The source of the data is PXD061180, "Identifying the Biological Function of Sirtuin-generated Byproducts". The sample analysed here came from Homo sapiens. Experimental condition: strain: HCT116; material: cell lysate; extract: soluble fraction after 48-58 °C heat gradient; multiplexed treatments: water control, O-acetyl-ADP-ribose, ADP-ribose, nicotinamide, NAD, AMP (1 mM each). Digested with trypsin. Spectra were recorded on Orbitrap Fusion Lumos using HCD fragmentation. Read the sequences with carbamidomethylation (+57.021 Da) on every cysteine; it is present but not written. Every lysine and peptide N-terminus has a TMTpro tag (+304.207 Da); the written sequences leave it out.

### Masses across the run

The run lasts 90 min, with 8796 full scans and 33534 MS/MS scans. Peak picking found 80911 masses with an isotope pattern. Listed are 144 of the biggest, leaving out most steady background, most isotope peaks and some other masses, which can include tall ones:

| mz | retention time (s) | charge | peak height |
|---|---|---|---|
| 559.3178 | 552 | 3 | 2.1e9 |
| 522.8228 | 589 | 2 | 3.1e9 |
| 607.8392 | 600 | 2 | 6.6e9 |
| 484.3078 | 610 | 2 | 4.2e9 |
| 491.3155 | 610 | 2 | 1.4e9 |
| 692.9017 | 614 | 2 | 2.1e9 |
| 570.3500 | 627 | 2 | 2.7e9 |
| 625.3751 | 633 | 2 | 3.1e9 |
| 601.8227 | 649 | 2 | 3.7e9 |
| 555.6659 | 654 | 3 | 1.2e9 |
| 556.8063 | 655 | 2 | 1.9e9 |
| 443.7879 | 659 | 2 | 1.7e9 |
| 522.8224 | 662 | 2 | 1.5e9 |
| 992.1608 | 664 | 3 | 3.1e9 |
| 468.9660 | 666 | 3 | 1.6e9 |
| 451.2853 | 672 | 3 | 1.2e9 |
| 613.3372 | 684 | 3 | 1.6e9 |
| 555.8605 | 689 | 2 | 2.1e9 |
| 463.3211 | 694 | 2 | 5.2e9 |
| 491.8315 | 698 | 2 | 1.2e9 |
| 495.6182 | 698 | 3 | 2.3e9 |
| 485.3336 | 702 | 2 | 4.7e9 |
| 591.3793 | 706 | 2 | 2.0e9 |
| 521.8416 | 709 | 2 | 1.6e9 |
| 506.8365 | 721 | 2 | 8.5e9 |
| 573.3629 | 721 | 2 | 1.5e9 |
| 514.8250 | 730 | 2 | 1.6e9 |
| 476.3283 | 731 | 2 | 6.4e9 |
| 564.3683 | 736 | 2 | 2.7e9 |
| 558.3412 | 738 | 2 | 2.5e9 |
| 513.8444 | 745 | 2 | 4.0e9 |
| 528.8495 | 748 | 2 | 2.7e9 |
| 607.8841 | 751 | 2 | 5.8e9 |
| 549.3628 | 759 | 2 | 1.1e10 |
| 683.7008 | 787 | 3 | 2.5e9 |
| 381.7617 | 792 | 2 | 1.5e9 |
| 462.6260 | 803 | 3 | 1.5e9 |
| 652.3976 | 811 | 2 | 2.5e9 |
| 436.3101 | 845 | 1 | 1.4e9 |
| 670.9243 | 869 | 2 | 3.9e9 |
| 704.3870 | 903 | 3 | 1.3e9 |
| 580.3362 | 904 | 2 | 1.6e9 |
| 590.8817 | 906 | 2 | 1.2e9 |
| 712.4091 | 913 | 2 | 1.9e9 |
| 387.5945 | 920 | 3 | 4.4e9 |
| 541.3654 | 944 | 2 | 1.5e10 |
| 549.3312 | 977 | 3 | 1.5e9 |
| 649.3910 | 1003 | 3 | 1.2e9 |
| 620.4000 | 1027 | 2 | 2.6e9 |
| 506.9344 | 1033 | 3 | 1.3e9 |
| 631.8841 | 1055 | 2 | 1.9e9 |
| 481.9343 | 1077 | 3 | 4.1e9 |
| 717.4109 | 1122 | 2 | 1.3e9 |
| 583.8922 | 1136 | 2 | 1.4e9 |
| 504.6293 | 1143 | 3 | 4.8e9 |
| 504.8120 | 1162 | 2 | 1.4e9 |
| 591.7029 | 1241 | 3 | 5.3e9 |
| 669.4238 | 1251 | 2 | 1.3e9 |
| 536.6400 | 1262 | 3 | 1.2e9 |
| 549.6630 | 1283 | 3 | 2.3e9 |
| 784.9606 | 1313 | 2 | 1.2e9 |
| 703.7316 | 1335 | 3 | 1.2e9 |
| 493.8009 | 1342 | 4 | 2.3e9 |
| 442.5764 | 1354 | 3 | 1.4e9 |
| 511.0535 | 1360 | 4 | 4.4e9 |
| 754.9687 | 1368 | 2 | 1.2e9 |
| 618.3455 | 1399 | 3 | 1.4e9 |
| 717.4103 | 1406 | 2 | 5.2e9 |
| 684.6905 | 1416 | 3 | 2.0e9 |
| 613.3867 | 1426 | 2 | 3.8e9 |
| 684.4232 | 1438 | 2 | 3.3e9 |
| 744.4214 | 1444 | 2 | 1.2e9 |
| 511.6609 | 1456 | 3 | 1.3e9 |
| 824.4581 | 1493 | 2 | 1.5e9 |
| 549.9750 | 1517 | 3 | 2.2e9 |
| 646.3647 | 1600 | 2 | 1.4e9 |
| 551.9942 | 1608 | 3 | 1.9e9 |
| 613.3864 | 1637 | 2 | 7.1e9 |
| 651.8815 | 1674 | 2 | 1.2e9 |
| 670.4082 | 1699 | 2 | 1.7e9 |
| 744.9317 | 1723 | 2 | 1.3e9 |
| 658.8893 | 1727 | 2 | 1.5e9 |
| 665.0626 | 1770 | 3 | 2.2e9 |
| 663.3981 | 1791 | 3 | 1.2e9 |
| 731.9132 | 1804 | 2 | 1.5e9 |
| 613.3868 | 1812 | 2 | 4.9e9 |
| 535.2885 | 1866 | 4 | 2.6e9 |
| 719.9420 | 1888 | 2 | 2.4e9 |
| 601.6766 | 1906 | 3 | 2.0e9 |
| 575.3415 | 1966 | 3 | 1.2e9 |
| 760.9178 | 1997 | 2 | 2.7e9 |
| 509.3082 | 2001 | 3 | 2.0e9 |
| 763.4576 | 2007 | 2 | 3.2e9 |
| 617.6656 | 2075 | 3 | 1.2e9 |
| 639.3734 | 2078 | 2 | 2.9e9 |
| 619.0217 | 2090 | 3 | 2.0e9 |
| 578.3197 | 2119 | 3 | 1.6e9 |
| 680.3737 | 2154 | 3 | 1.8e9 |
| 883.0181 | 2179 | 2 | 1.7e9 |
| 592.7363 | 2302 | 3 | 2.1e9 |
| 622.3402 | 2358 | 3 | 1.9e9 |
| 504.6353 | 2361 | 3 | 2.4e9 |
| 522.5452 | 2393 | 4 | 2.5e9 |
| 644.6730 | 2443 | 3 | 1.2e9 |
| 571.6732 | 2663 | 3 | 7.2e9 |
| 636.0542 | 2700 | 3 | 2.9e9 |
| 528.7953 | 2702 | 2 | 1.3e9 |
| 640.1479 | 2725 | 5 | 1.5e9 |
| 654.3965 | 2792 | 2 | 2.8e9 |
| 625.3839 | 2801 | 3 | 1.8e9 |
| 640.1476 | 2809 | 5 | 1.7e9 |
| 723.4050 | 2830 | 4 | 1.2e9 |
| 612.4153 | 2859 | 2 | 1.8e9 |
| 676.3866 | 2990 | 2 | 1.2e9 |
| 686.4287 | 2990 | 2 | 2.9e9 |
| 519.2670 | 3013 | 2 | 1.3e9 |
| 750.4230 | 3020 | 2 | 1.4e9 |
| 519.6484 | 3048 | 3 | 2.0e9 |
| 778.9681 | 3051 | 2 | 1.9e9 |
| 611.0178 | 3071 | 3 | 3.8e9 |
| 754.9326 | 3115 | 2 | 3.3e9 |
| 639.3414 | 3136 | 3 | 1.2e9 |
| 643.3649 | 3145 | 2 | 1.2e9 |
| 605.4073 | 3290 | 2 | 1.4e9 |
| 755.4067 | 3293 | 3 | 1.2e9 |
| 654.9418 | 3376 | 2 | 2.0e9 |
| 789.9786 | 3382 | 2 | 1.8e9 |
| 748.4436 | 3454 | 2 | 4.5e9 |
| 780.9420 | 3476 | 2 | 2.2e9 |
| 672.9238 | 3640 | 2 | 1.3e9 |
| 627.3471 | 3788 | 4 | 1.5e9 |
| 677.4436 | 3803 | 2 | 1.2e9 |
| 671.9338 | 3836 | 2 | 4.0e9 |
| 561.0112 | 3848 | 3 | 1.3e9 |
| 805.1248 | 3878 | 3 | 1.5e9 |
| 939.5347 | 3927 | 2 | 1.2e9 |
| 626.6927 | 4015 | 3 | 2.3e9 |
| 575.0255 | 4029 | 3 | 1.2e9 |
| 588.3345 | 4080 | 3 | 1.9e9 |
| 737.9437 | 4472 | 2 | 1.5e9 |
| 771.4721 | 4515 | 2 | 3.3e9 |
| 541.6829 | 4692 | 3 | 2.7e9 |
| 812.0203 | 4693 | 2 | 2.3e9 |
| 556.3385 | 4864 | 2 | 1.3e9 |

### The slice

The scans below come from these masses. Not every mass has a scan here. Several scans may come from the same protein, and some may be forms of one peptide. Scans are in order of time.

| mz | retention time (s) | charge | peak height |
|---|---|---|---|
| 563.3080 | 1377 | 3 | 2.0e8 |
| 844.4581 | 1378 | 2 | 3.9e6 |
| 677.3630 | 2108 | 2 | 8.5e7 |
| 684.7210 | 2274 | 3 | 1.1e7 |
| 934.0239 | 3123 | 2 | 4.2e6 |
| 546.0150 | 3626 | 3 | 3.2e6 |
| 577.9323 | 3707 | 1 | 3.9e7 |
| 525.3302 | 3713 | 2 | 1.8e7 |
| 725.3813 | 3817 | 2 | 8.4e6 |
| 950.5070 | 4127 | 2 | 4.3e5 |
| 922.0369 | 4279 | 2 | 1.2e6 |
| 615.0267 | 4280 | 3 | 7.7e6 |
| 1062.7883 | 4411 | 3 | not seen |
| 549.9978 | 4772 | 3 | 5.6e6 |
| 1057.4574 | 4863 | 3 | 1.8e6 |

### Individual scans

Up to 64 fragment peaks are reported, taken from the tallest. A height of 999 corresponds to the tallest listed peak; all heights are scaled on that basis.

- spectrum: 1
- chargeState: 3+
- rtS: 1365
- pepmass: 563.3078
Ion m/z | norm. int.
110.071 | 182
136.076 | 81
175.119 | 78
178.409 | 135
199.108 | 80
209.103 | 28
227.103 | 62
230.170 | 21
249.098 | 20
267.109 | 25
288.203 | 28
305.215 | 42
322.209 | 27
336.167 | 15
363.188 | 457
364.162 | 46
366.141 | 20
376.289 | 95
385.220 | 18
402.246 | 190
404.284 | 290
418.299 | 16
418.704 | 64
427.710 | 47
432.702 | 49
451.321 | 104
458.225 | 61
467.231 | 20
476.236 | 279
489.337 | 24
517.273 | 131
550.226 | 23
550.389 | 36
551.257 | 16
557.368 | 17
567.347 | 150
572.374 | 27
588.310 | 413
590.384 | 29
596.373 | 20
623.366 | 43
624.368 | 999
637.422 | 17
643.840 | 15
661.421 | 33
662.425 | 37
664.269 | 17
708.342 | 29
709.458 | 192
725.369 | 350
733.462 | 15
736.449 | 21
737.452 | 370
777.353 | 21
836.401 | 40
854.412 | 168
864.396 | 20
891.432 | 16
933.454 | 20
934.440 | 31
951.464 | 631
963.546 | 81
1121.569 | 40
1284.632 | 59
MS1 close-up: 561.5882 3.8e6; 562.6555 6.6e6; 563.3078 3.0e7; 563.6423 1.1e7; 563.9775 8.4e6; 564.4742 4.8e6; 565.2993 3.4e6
Assignment: VYGIPEHADNLR (prob. 99%)
From: Neutral alpha-glucosidase AB (GANAB, Q14697)
Marked peaks: 110.071 (Imm-H) | 136.076 (Imm-Y) | 175.119 (y1) | 199.108 (internal PE-CO) | 209.103 (internal HA) | 227.103 (internal PE) | 249.098 (internal EH-H2O) | 267.109 (internal EH) | 288.203 (y2) | 305.215 (intact tag) | 363.188 (y6++) | 364.162 (internal PEH) | 376.289 (a1) | 385.220 (y3-NH3) | 402.246 (y3) | 404.284 (b1) | 418.704 (y7-H2O++) | 427.710 (y7++) | 467.231 (y8-H2O++) | 476.236 (y8++) | 517.273 (y4) | 550.226 (internal PEHAD) | 567.347 (b2) | 588.310 (y5) | 596.373 (a3) | 624.368 (b3) | 643.840 (b9++) | 664.269 (internal PEHADN) | 708.342 (y6-NH3) | 709.458 (a4) | 725.369 (y6) | 737.452 (b4) | 836.401 (y7-H2O) | 854.412 (y7) | 933.454 (y8-H2O) | 934.440 (y8-NH3) | 951.464 (y8) | 963.546 (b6) | 1121.569 (y10) | 1284.632 (y11)

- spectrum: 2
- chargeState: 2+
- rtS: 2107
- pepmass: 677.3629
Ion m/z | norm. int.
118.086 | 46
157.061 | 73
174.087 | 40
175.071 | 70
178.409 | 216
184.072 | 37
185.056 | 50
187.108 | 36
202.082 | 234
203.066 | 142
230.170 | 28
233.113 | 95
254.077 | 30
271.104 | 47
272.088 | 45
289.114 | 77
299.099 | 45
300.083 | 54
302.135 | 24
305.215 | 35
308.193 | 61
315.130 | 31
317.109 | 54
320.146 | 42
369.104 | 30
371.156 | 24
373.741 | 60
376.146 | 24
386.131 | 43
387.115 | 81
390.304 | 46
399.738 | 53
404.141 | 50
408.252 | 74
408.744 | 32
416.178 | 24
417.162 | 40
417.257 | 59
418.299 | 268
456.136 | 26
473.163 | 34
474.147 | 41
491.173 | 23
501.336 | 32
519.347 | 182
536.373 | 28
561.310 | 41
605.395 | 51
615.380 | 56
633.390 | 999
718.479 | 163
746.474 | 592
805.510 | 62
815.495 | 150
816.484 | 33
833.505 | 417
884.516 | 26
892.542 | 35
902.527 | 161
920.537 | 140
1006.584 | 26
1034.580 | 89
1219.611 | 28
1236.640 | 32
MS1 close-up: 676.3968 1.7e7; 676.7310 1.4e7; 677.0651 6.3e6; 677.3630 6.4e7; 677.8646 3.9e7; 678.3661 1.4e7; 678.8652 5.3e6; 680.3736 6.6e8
Assignment: LTNLSSNSDV (prob. 99%)
From: Trophoblast glycoprotein (TPBG, Q13641)
Marked peaks: 118.086 (y1) | 157.061 (internal SS-H2O) | 174.087 (internal SN-CO) | 175.071 (internal SS) | 184.072 (internal SN-H2O) | 185.056 (internal SD-H2O) | 202.082 (internal SN) | 203.066 (internal SD) | 233.113 (y2) | 271.104 (internal SSN-H2O) | 289.114 (internal SSN) | 299.099 (internal NSD-H2O) | 302.135 (y3-H2O) | 305.215 (intact tag) | 317.109 (internal NSD) | 320.146 (y3) | 376.146 (internal SSNS) | 390.304 (a1) | 404.141 (internal SNSD) | 416.178 (y4-H2O) | 417.162 (y4-NH3) | 418.299 (b1) | 501.336 (b2-H2O) | 519.347 (b2) | 605.395 (a3) | 615.380 (b3-H2O) | 633.390 (b3) | 718.479 (a4) | 746.474 (b4) | 805.510 (a5) | 815.495 (b5-H2O) | 816.484 (b5-NH3) | 833.505 (b5) | 892.542 (a6) | 902.527 (b6-H2O) | 920.537 (b6) | 1006.584 (a7) | 1034.580 (b7) | 1219.611 (b9-NH3) | 1236.640 (b9)

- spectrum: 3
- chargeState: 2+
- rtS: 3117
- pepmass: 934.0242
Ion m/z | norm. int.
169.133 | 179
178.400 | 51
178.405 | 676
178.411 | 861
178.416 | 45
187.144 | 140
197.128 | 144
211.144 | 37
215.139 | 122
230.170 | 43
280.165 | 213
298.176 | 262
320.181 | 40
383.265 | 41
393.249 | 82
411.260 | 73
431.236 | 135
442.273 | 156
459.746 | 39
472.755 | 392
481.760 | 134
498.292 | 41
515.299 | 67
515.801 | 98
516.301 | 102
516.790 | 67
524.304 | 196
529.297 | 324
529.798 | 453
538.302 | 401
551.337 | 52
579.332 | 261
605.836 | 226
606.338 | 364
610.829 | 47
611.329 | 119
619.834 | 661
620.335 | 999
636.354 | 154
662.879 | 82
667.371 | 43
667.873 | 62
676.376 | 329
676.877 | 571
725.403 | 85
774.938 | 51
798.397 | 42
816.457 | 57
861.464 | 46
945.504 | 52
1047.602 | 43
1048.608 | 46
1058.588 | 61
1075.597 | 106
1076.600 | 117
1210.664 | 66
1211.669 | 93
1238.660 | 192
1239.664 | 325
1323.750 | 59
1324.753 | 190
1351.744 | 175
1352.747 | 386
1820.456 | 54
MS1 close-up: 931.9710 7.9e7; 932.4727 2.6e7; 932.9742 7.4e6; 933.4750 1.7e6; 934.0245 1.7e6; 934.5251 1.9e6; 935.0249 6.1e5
Assignment: HHGPQTLYLPVTLS (prob. 99%)
From: Neutral alpha-glucosidase AB (GANAB, Q14697)
Marked peaks: 280.165 (internal PVT-H2O) | 298.176 (internal PVT) | 320.181 (y3) | 411.260 (internal LPVT) | 442.273 (b1) | 498.292 (y5-H2O) | 516.301 (y5) | 529.297 (b7-H2O++) | 538.302 (b7++) | 551.337 (a2) | 579.332 (b2) | 610.829 (b8-H2O++) | 619.834 (b8++) | 620.335 (b8++ M+1) | 636.354 (b3) | 667.371 (b9-H2O++) | 667.873 (b9-H2O++ M+1) | 676.376 (b9++) | 861.464 (b5) | 1047.602 (a7) | 1048.608 (a7 M+1) | 1075.597 (b7) | 1076.600 (b7 M+1) | 1210.664 (a8) | 1211.669 (a8 M+1) | 1238.660 (b8) | 1323.750 (a9) | 1351.744 (b9)

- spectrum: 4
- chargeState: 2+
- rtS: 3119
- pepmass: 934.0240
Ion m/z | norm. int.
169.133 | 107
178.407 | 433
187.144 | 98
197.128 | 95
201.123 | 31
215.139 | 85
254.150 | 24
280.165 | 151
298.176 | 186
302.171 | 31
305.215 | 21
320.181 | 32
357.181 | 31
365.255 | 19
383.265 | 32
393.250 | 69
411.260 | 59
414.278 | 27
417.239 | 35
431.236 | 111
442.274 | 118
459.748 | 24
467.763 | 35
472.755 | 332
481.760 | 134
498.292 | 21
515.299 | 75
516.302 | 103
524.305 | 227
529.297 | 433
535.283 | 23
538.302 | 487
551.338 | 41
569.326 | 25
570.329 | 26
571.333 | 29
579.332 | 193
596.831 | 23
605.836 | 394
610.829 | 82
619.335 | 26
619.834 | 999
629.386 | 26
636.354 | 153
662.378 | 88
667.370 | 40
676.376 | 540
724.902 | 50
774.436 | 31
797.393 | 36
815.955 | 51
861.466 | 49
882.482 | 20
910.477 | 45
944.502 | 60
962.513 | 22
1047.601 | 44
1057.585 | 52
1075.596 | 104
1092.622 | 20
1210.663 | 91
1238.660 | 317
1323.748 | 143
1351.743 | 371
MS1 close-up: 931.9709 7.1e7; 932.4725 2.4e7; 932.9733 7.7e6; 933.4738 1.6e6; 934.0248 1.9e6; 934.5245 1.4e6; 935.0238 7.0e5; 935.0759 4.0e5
Same precursor as scan 3 and at about the same time. Recurring here: that scan's b7, b7++, b8, b8++, b9, b9++, y3 and y5.
Assignment: HHGPQTLYLPVTLS (prob. 99%)
From: Neutral alpha-glucosidase AB (GANAB, Q14697)
Marked peaks: 169.133 (internal PV-CO) | 187.144 (internal TL-CO) | 197.128 (internal PV) | 201.123 (y2-H2O) | 215.139 (internal TL) | 280.165 (internal PVT-H2O) | 298.176 (internal PVT) | 302.171 (y3-H2O) | 305.215 (intact tag) | 320.181 (y3) | 411.260 (internal LPVT) | 414.278 (a1) | 442.274 (b1) | 498.292 (y5-H2O) | 516.302 (y5) | 529.297 (b7-H2O++) | 538.302 (b7++) | 551.338 (a2) | 579.332 (b2) | 610.829 (b8-H2O++) | 619.834 (b8++) | 629.386 (y6) | 636.354 (b3) | 667.370 (b9-H2O++) | 676.376 (b9++) | 724.902 (b10++) | 774.436 (b11++) | 815.955 (b12-H2O++) | 861.466 (b5) | 944.502 (b6-H2O) | 962.513 (b6) | 1047.601 (a7) | 1057.585 (b7-H2O) | 1075.596 (b7) | 1210.663 (a8) | 1238.660 (b8) | 1323.748 (a9) | 1351.743 (b9)

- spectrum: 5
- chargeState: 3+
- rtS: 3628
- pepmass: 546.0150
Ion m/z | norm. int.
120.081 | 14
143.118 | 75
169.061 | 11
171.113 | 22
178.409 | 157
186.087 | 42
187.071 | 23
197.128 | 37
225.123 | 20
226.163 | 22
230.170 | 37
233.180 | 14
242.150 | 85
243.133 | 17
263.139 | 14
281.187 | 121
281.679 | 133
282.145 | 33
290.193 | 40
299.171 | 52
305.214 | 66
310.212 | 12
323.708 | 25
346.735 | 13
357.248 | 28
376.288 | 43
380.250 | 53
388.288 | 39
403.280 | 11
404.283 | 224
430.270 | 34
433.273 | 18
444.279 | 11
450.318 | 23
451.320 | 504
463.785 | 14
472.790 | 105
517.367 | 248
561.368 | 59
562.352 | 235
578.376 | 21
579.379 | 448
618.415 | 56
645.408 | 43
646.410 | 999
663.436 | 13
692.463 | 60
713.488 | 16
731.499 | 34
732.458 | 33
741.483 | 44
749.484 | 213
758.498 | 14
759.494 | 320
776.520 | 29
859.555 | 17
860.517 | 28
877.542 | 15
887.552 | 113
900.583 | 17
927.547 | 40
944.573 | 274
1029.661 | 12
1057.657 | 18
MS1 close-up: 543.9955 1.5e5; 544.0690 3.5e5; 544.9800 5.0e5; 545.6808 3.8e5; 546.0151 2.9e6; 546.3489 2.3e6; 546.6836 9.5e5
Assignment: VLELQGLQK (prob. 99%)
From: Neutral alpha-glucosidase AB (GANAB, Q14697)
Marked peaks: 143.118 (internal GL-CO) | 171.113 (internal GL) | 186.087 (internal QG) | 225.123 (internal LE-H2O) | 226.163 (y1++) | 242.150 (internal LQ) | 243.133 (internal LE) | 281.679 (y2-NH3++) | 290.193 (y2++) | 299.171 (internal LQG) | 305.214 (intact tag) | 346.735 (y3++) | 376.288 (a1) | 404.283 (b1) | 451.320 (y1) | 517.367 (b2) | 561.368 (y2-H2O) | 562.352 (y2-NH3) | 579.379 (y2) | 618.415 (a3) | 646.410 (b3) | 692.463 (y3) | 731.499 (a4) | 732.458 (y4-NH3) | 741.483 (b4-H2O) | 749.484 (y4) | 759.494 (b4) | 859.555 (a5) | 860.517 (y5-NH3) | 877.542 (y5) | 887.552 (b5) | 927.547 (b6-NH3) | 944.573 (b6) | 1029.661 (a7) | 1057.657 (b7)

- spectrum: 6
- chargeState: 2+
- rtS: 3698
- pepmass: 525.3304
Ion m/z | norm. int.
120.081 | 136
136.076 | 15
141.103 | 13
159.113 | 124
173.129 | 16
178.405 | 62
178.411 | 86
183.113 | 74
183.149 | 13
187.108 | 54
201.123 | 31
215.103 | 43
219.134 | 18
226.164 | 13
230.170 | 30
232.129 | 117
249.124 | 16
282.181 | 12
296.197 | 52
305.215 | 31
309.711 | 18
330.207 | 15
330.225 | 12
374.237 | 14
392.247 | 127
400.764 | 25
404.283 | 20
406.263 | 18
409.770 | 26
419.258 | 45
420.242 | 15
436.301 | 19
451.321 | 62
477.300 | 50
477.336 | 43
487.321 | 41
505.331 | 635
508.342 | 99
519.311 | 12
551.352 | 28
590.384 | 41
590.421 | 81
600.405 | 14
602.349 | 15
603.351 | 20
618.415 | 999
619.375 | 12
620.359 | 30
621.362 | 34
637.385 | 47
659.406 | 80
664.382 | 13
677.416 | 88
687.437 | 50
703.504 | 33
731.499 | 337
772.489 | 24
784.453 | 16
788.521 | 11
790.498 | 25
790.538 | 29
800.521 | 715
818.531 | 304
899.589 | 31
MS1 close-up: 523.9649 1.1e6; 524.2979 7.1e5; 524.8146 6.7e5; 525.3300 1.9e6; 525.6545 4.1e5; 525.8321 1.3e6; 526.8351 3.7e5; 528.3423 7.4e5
Assignment: SLLLSVN (prob. 95%)
From: Neutral alpha-glucosidase AB (GANAB, Q14697)
Marked peaks: 159.113 (internal SV-CO) | 173.129 (internal LS-CO) | 183.113 (internal LS-H2O) | 187.108 (internal SV) | 201.123 (internal LS) | 215.103 (y2-NH3) | 232.129 (y2) | 305.215 (intact tag) | 392.247 (b1) | 477.336 (a2) | 487.321 (b2-H2O) | 505.331 (b2) | 590.421 (a3) | 600.405 (b3-H2O) | 618.415 (b3) | 703.504 (a4) | 731.499 (b4) | 790.538 (a5) | 800.521 (b5-H2O) | 818.531 (b5) | 899.589 (b6-H2O)

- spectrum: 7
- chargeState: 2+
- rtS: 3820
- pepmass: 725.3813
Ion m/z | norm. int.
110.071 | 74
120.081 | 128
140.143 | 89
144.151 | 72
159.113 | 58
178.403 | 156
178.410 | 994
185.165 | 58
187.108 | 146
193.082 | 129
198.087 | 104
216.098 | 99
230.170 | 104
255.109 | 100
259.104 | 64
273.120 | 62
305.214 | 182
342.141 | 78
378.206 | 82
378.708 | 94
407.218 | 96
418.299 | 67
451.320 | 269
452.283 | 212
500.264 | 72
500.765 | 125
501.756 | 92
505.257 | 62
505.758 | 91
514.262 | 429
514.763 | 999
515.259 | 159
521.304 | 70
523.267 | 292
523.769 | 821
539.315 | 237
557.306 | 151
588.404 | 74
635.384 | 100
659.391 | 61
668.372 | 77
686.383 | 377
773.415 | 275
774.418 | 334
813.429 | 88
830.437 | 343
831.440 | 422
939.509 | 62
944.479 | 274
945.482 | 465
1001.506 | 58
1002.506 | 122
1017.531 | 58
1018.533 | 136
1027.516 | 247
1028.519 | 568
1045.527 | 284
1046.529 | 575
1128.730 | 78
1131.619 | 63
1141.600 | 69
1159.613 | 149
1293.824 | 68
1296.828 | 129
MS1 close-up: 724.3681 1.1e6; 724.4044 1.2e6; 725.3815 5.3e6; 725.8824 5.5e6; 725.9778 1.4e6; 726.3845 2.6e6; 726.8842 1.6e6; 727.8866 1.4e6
Assignment: FSFSGNTLVSS (prob. 99%)
From: Neutral alpha-glucosidase AB (GANAB, Q14697)
Marked peaks: 120.081 (Imm-F) | 193.082 (y2) | 255.109 (internal GNT-H2O) | 259.104 (internal SGN) | 273.120 (internal GNT) | 305.214 (intact tag) | 452.283 (b1) | 521.304 (b2-H2O) | 539.315 (b2) | 668.372 (b3-H2O) | 686.383 (b3) | 773.415 (b4) | 830.437 (b5) | 944.479 (b6) | 1017.531 (a7) | 1027.516 (b7-H2O) | 1045.527 (b7)

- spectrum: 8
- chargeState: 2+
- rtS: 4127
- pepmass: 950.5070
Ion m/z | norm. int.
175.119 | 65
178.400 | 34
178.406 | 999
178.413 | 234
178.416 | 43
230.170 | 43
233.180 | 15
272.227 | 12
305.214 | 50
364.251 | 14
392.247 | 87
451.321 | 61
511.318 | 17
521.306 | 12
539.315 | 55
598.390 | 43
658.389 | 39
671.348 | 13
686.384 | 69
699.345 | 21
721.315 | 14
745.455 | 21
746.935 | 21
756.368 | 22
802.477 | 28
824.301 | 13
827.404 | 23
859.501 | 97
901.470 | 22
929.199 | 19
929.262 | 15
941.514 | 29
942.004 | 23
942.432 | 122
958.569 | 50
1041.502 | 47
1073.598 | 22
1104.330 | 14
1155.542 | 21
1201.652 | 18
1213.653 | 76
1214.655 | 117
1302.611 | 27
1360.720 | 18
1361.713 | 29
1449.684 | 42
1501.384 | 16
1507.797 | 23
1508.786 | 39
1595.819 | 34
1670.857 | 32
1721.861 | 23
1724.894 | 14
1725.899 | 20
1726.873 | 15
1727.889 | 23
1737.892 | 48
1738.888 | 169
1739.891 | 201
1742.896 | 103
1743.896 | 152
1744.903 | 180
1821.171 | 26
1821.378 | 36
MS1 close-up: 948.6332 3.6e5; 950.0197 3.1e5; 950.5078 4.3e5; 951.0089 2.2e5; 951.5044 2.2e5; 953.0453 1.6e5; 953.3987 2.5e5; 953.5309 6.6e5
Assignment: SFCGADVGGFFK (prob. 90%)
From: Neutral alpha-glucosidase AB (GANAB, Q14697)
Marked peaks: 305.214 (intact tag) | 364.251 (a1) | 392.247 (b1) | 451.321 (y1) | 511.318 (a2) | 521.306 (b2-H2O) | 539.315 (b2) | 598.390 (y2) | 671.348 (a3) | 699.345 (b3) | 745.455 (y3) | 756.368 (b4) | 802.477 (y4) | 827.404 (b5) | 859.501 (y5) | 942.432 (b6) | 958.569 (y6) | 1041.502 (b7) | 1073.598 (y7) | 1155.542 (b9) | 1201.652 (y9) | 1302.611 (b10) | 1449.684 (b11)

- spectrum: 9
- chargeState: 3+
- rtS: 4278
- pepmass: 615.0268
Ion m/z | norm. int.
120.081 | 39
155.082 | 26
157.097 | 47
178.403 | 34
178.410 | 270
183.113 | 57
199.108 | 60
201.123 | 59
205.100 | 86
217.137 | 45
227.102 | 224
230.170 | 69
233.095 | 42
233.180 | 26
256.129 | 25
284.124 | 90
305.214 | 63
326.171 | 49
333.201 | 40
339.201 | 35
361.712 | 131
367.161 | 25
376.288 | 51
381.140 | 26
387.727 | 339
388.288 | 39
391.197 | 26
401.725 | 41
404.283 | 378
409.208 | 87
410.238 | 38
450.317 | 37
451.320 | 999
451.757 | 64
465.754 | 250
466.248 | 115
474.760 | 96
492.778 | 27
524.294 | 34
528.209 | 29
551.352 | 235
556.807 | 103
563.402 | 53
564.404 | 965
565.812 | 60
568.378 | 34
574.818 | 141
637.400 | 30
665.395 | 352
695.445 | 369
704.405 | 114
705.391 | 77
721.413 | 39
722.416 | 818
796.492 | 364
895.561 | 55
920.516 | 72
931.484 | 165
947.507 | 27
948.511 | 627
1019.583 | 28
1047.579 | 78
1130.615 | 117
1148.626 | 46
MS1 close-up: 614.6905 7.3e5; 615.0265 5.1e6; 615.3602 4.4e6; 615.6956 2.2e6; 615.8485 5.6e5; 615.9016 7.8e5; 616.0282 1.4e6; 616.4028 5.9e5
Assignment: VFNGPEVTMLK (prob. 99%)
From: Neutral alpha-glucosidase AB (GANAB, Q14697)
Marked peaks: 120.081 (Imm-F) | 155.082 (internal GP) | 183.113 (internal VT-H2O) | 199.108 (internal PE-CO) | 201.123 (internal VT) | 205.100 (internal TM-CO) | 227.102 (internal PE) | 233.095 (internal TM) | 284.124 (internal GPE) | 305.214 (intact tag) | 326.171 (internal PEV) | 376.288 (a1) | 404.283 (b1) | 451.320 (y1) | 551.352 (b2) | 564.404 (y2) | 637.400 (a3) | 665.395 (b3) | 695.445 (y3) | 704.405 (b4-H2O) | 705.391 (b4-NH3) | 722.416 (b4) | 796.492 (y4) | 895.561 (y5) | 920.516 (a6) | 931.484 (b6-NH3) | 948.511 (b6) | 1019.583 (a7) | 1047.579 (b7) | 1130.615 (b8-H2O) | 1148.626 (b8)

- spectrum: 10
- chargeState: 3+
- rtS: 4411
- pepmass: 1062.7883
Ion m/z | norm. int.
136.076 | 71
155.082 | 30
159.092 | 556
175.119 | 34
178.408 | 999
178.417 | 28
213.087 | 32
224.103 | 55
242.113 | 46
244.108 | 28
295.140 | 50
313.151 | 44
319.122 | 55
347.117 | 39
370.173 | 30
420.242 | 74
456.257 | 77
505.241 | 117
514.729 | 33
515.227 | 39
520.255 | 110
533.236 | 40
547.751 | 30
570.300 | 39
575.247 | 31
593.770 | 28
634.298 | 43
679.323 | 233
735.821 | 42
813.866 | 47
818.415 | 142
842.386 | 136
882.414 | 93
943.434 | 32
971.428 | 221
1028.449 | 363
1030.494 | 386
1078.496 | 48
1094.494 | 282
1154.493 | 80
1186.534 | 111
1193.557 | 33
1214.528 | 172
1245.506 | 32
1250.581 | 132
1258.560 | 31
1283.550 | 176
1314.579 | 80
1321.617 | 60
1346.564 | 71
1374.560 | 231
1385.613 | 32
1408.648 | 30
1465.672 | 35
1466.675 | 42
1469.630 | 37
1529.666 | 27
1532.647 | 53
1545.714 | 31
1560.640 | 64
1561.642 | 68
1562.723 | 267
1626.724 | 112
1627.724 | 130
Assignment: DGSDYEGWCWPGSAGYPDFTNPTM[+15.9949]R (prob. 99%)
From: Neutral alpha-glucosidase AB (GANAB, Q14697)
Marked peaks: 136.076 (Imm-Y) | 155.082 (internal PG) | 159.092 (Imm-W) | 175.119 (y1) | 213.087 (internal PD) | 224.103 (internal PGS-H2O) | 242.113 (internal PGS) | 244.108 (internal GW) | 295.140 (internal TNP-H2O) | 313.151 (internal TNP) | 319.122 (internal WC-CO) | 347.117 (internal WC) | 370.173 (internal PGSAG) | 420.242 (b1) | 456.257 (y4-CH4SO) | 520.255 (y4) | 533.236 (internal PGSAGY) | 547.751 (y9++) | 570.300 (y5-CH4SO) | 575.247 (internal PDFTN) | 634.298 (y5) | 679.323 (b4) | 813.866 (y15++) | 818.415 (y7-CH4SO) | 842.386 (b5) | 882.414 (y7) | 943.434 (a6) | 971.428 (b6) | 1028.449 (b7) | 1030.494 (y9-CH4SO) | 1094.494 (y9) | 1186.534 (a8) | 1193.557 (y10-CH4SO) | 1214.528 (b8) | 1250.581 (y11-CH4SO) | 1314.579 (y11) | 1321.617 (y12-CH4SO) | 1346.564 (a9) | 1374.560 (b9) | 1385.613 (y12) | 1408.648 (y13-CH4SO) | 1465.672 (y14-CH4SO) | 1466.675 (y14-CH4SO M+1) | 1529.666 (y14) | 1532.647 (a10) | 1560.640 (b10) | 1561.642 (b10 M+1) | 1562.723 (y15-CH4SO) | 1626.724 (y15) | 1627.724 (y15 M+1)

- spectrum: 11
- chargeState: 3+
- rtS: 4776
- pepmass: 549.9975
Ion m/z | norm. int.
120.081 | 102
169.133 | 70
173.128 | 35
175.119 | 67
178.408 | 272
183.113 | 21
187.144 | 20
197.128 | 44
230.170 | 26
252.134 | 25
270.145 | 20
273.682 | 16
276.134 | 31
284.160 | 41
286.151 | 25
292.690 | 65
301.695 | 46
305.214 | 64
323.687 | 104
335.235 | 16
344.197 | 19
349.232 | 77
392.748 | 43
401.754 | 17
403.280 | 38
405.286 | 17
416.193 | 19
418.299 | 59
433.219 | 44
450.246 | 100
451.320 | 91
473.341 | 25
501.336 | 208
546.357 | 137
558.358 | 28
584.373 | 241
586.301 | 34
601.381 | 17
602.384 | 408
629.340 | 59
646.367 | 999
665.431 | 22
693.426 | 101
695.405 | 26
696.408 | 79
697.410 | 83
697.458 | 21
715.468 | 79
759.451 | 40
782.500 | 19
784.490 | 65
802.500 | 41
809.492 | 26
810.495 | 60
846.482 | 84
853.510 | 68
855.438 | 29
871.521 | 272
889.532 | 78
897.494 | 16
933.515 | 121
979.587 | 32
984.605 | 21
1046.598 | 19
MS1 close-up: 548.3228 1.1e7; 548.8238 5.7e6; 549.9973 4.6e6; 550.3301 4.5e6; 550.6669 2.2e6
Assignment: PVTLSSIPVFQR (prob. 99%)
From: Neutral alpha-glucosidase AB (GANAB, Q14697)
Marked peaks: 120.081 (Imm-F) | 169.133 (internal PV-CO) | 175.119 (y1) | 197.128 (internal PV) | 276.134 (internal FQ) | 286.151 (y2-NH3) | 305.214 (intact tag) | 323.687 (y5++) | 344.197 (internal PVF) | 433.219 (y3-NH3) | 450.246 (y3) | 473.341 (a2) | 501.336 (b2) | 584.373 (b3-H2O) | 602.384 (b3) | 629.340 (y5-NH3) | 646.367 (y5) | 697.458 (b4-H2O) | 715.468 (b4) | 759.451 (y6) | 784.490 (b5-H2O) | 802.500 (b5) | 846.482 (y7) | 871.521 (b6-H2O) | 889.532 (b6) | 933.515 (y8) | 984.605 (b7-H2O) | 1046.598 (y9)

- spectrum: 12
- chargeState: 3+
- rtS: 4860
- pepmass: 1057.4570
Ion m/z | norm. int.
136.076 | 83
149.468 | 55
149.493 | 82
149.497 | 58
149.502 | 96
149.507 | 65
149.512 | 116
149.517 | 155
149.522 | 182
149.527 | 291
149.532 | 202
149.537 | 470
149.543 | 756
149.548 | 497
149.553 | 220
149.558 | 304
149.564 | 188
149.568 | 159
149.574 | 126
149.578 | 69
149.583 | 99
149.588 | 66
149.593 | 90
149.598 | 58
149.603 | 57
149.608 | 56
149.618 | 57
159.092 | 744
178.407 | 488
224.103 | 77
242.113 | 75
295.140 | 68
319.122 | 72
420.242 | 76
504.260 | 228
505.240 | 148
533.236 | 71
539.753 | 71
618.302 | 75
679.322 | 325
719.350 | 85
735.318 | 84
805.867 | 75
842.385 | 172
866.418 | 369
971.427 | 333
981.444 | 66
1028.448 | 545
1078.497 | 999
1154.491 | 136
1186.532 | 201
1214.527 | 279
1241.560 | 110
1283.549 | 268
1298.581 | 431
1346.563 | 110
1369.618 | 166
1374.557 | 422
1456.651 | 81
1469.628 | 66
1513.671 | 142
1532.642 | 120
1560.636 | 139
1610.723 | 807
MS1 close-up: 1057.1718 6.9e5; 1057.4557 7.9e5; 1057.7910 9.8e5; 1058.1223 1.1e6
Relative to scan 10, the neutral mass is about 15.99 Da lighter. Recurring here: that scan's b1, b4, b5, b6, b7, b8, b9 and b10. Moved by the same mass, divided by the ion's charge: scan 10's y4 to 504.260, y5 to 618.302, y7 to 866.418, y9 to 1078.497, y9++ to 539.753.
Assignment: DGSDYEGWCWPGSAGYPDFTNPTMR (prob. 99%)
From: Neutral alpha-glucosidase AB (GANAB, Q14697)
Marked peaks: 136.076 (Imm-Y) | 159.092 (Imm-W) | 224.103 (internal PGS-H2O) | 242.113 (internal PGS) | 420.242 (b1) | 504.260 (y4) | 533.236 (internal PGSAGY) | 539.753 (y9++) | 618.302 (y5) | 679.322 (b4) | 719.350 (y6) | 805.867 (y15++) | 842.385 (b5) | 866.418 (y7) | 971.427 (b6) | 981.444 (y8) | 1028.448 (b7) | 1078.497 (y9) | 1186.532 (a8) | 1214.527 (b8) | 1241.560 (y10) | 1298.581 (y11) | 1346.563 (a9) | 1369.618 (y12) | 1374.557 (b9) | 1456.651 (y13) | 1513.671 (y14) | 1532.642 (a10) | 1560.636 (b10) | 1610.723 (y15)

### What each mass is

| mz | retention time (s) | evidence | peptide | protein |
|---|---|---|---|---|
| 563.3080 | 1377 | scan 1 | VYGIPEHADNLR | GANAB |
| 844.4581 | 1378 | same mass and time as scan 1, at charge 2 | VYGIPEHADNLR | GANAB |
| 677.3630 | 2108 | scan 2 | LTNLSSNSDV | TPBG |
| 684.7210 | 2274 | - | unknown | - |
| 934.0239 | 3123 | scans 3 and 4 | HHGPQTLYLPVTLS | GANAB |
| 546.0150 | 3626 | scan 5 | VLELQGLQK | GANAB |
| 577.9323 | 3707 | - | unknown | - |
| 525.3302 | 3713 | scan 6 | SLLLSVN | GANAB |
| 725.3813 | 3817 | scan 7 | FSFSGNTLVSS | GANAB |
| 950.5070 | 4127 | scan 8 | SFCGADVGGFFK | GANAB |
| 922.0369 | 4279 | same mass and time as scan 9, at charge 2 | VFNGPEVTMLK | GANAB |
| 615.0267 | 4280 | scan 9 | VFNGPEVTMLK | GANAB |
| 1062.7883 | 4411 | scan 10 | DGSDYEGWCWPGSAGYPDFTNPTM[+15.9949]R | GANAB |
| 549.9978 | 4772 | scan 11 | PVTLSSIPVFQR | GANAB |
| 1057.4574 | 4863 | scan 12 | DGSDYEGWCWPGSAGYPDFTNPTMR | GANAB |

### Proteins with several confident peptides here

- Scans 1, 3, 4, 5, 6, 7, 8, 9, 10, 11 and 12: 9 peptides of Neutral alpha-glucosidase AB (GANAB, Q14697). These scans cover residues 88-96, 165-171, 256-267, 494-518, 548-558, 642-653, 785-805 and 865-875 of its 944 residues.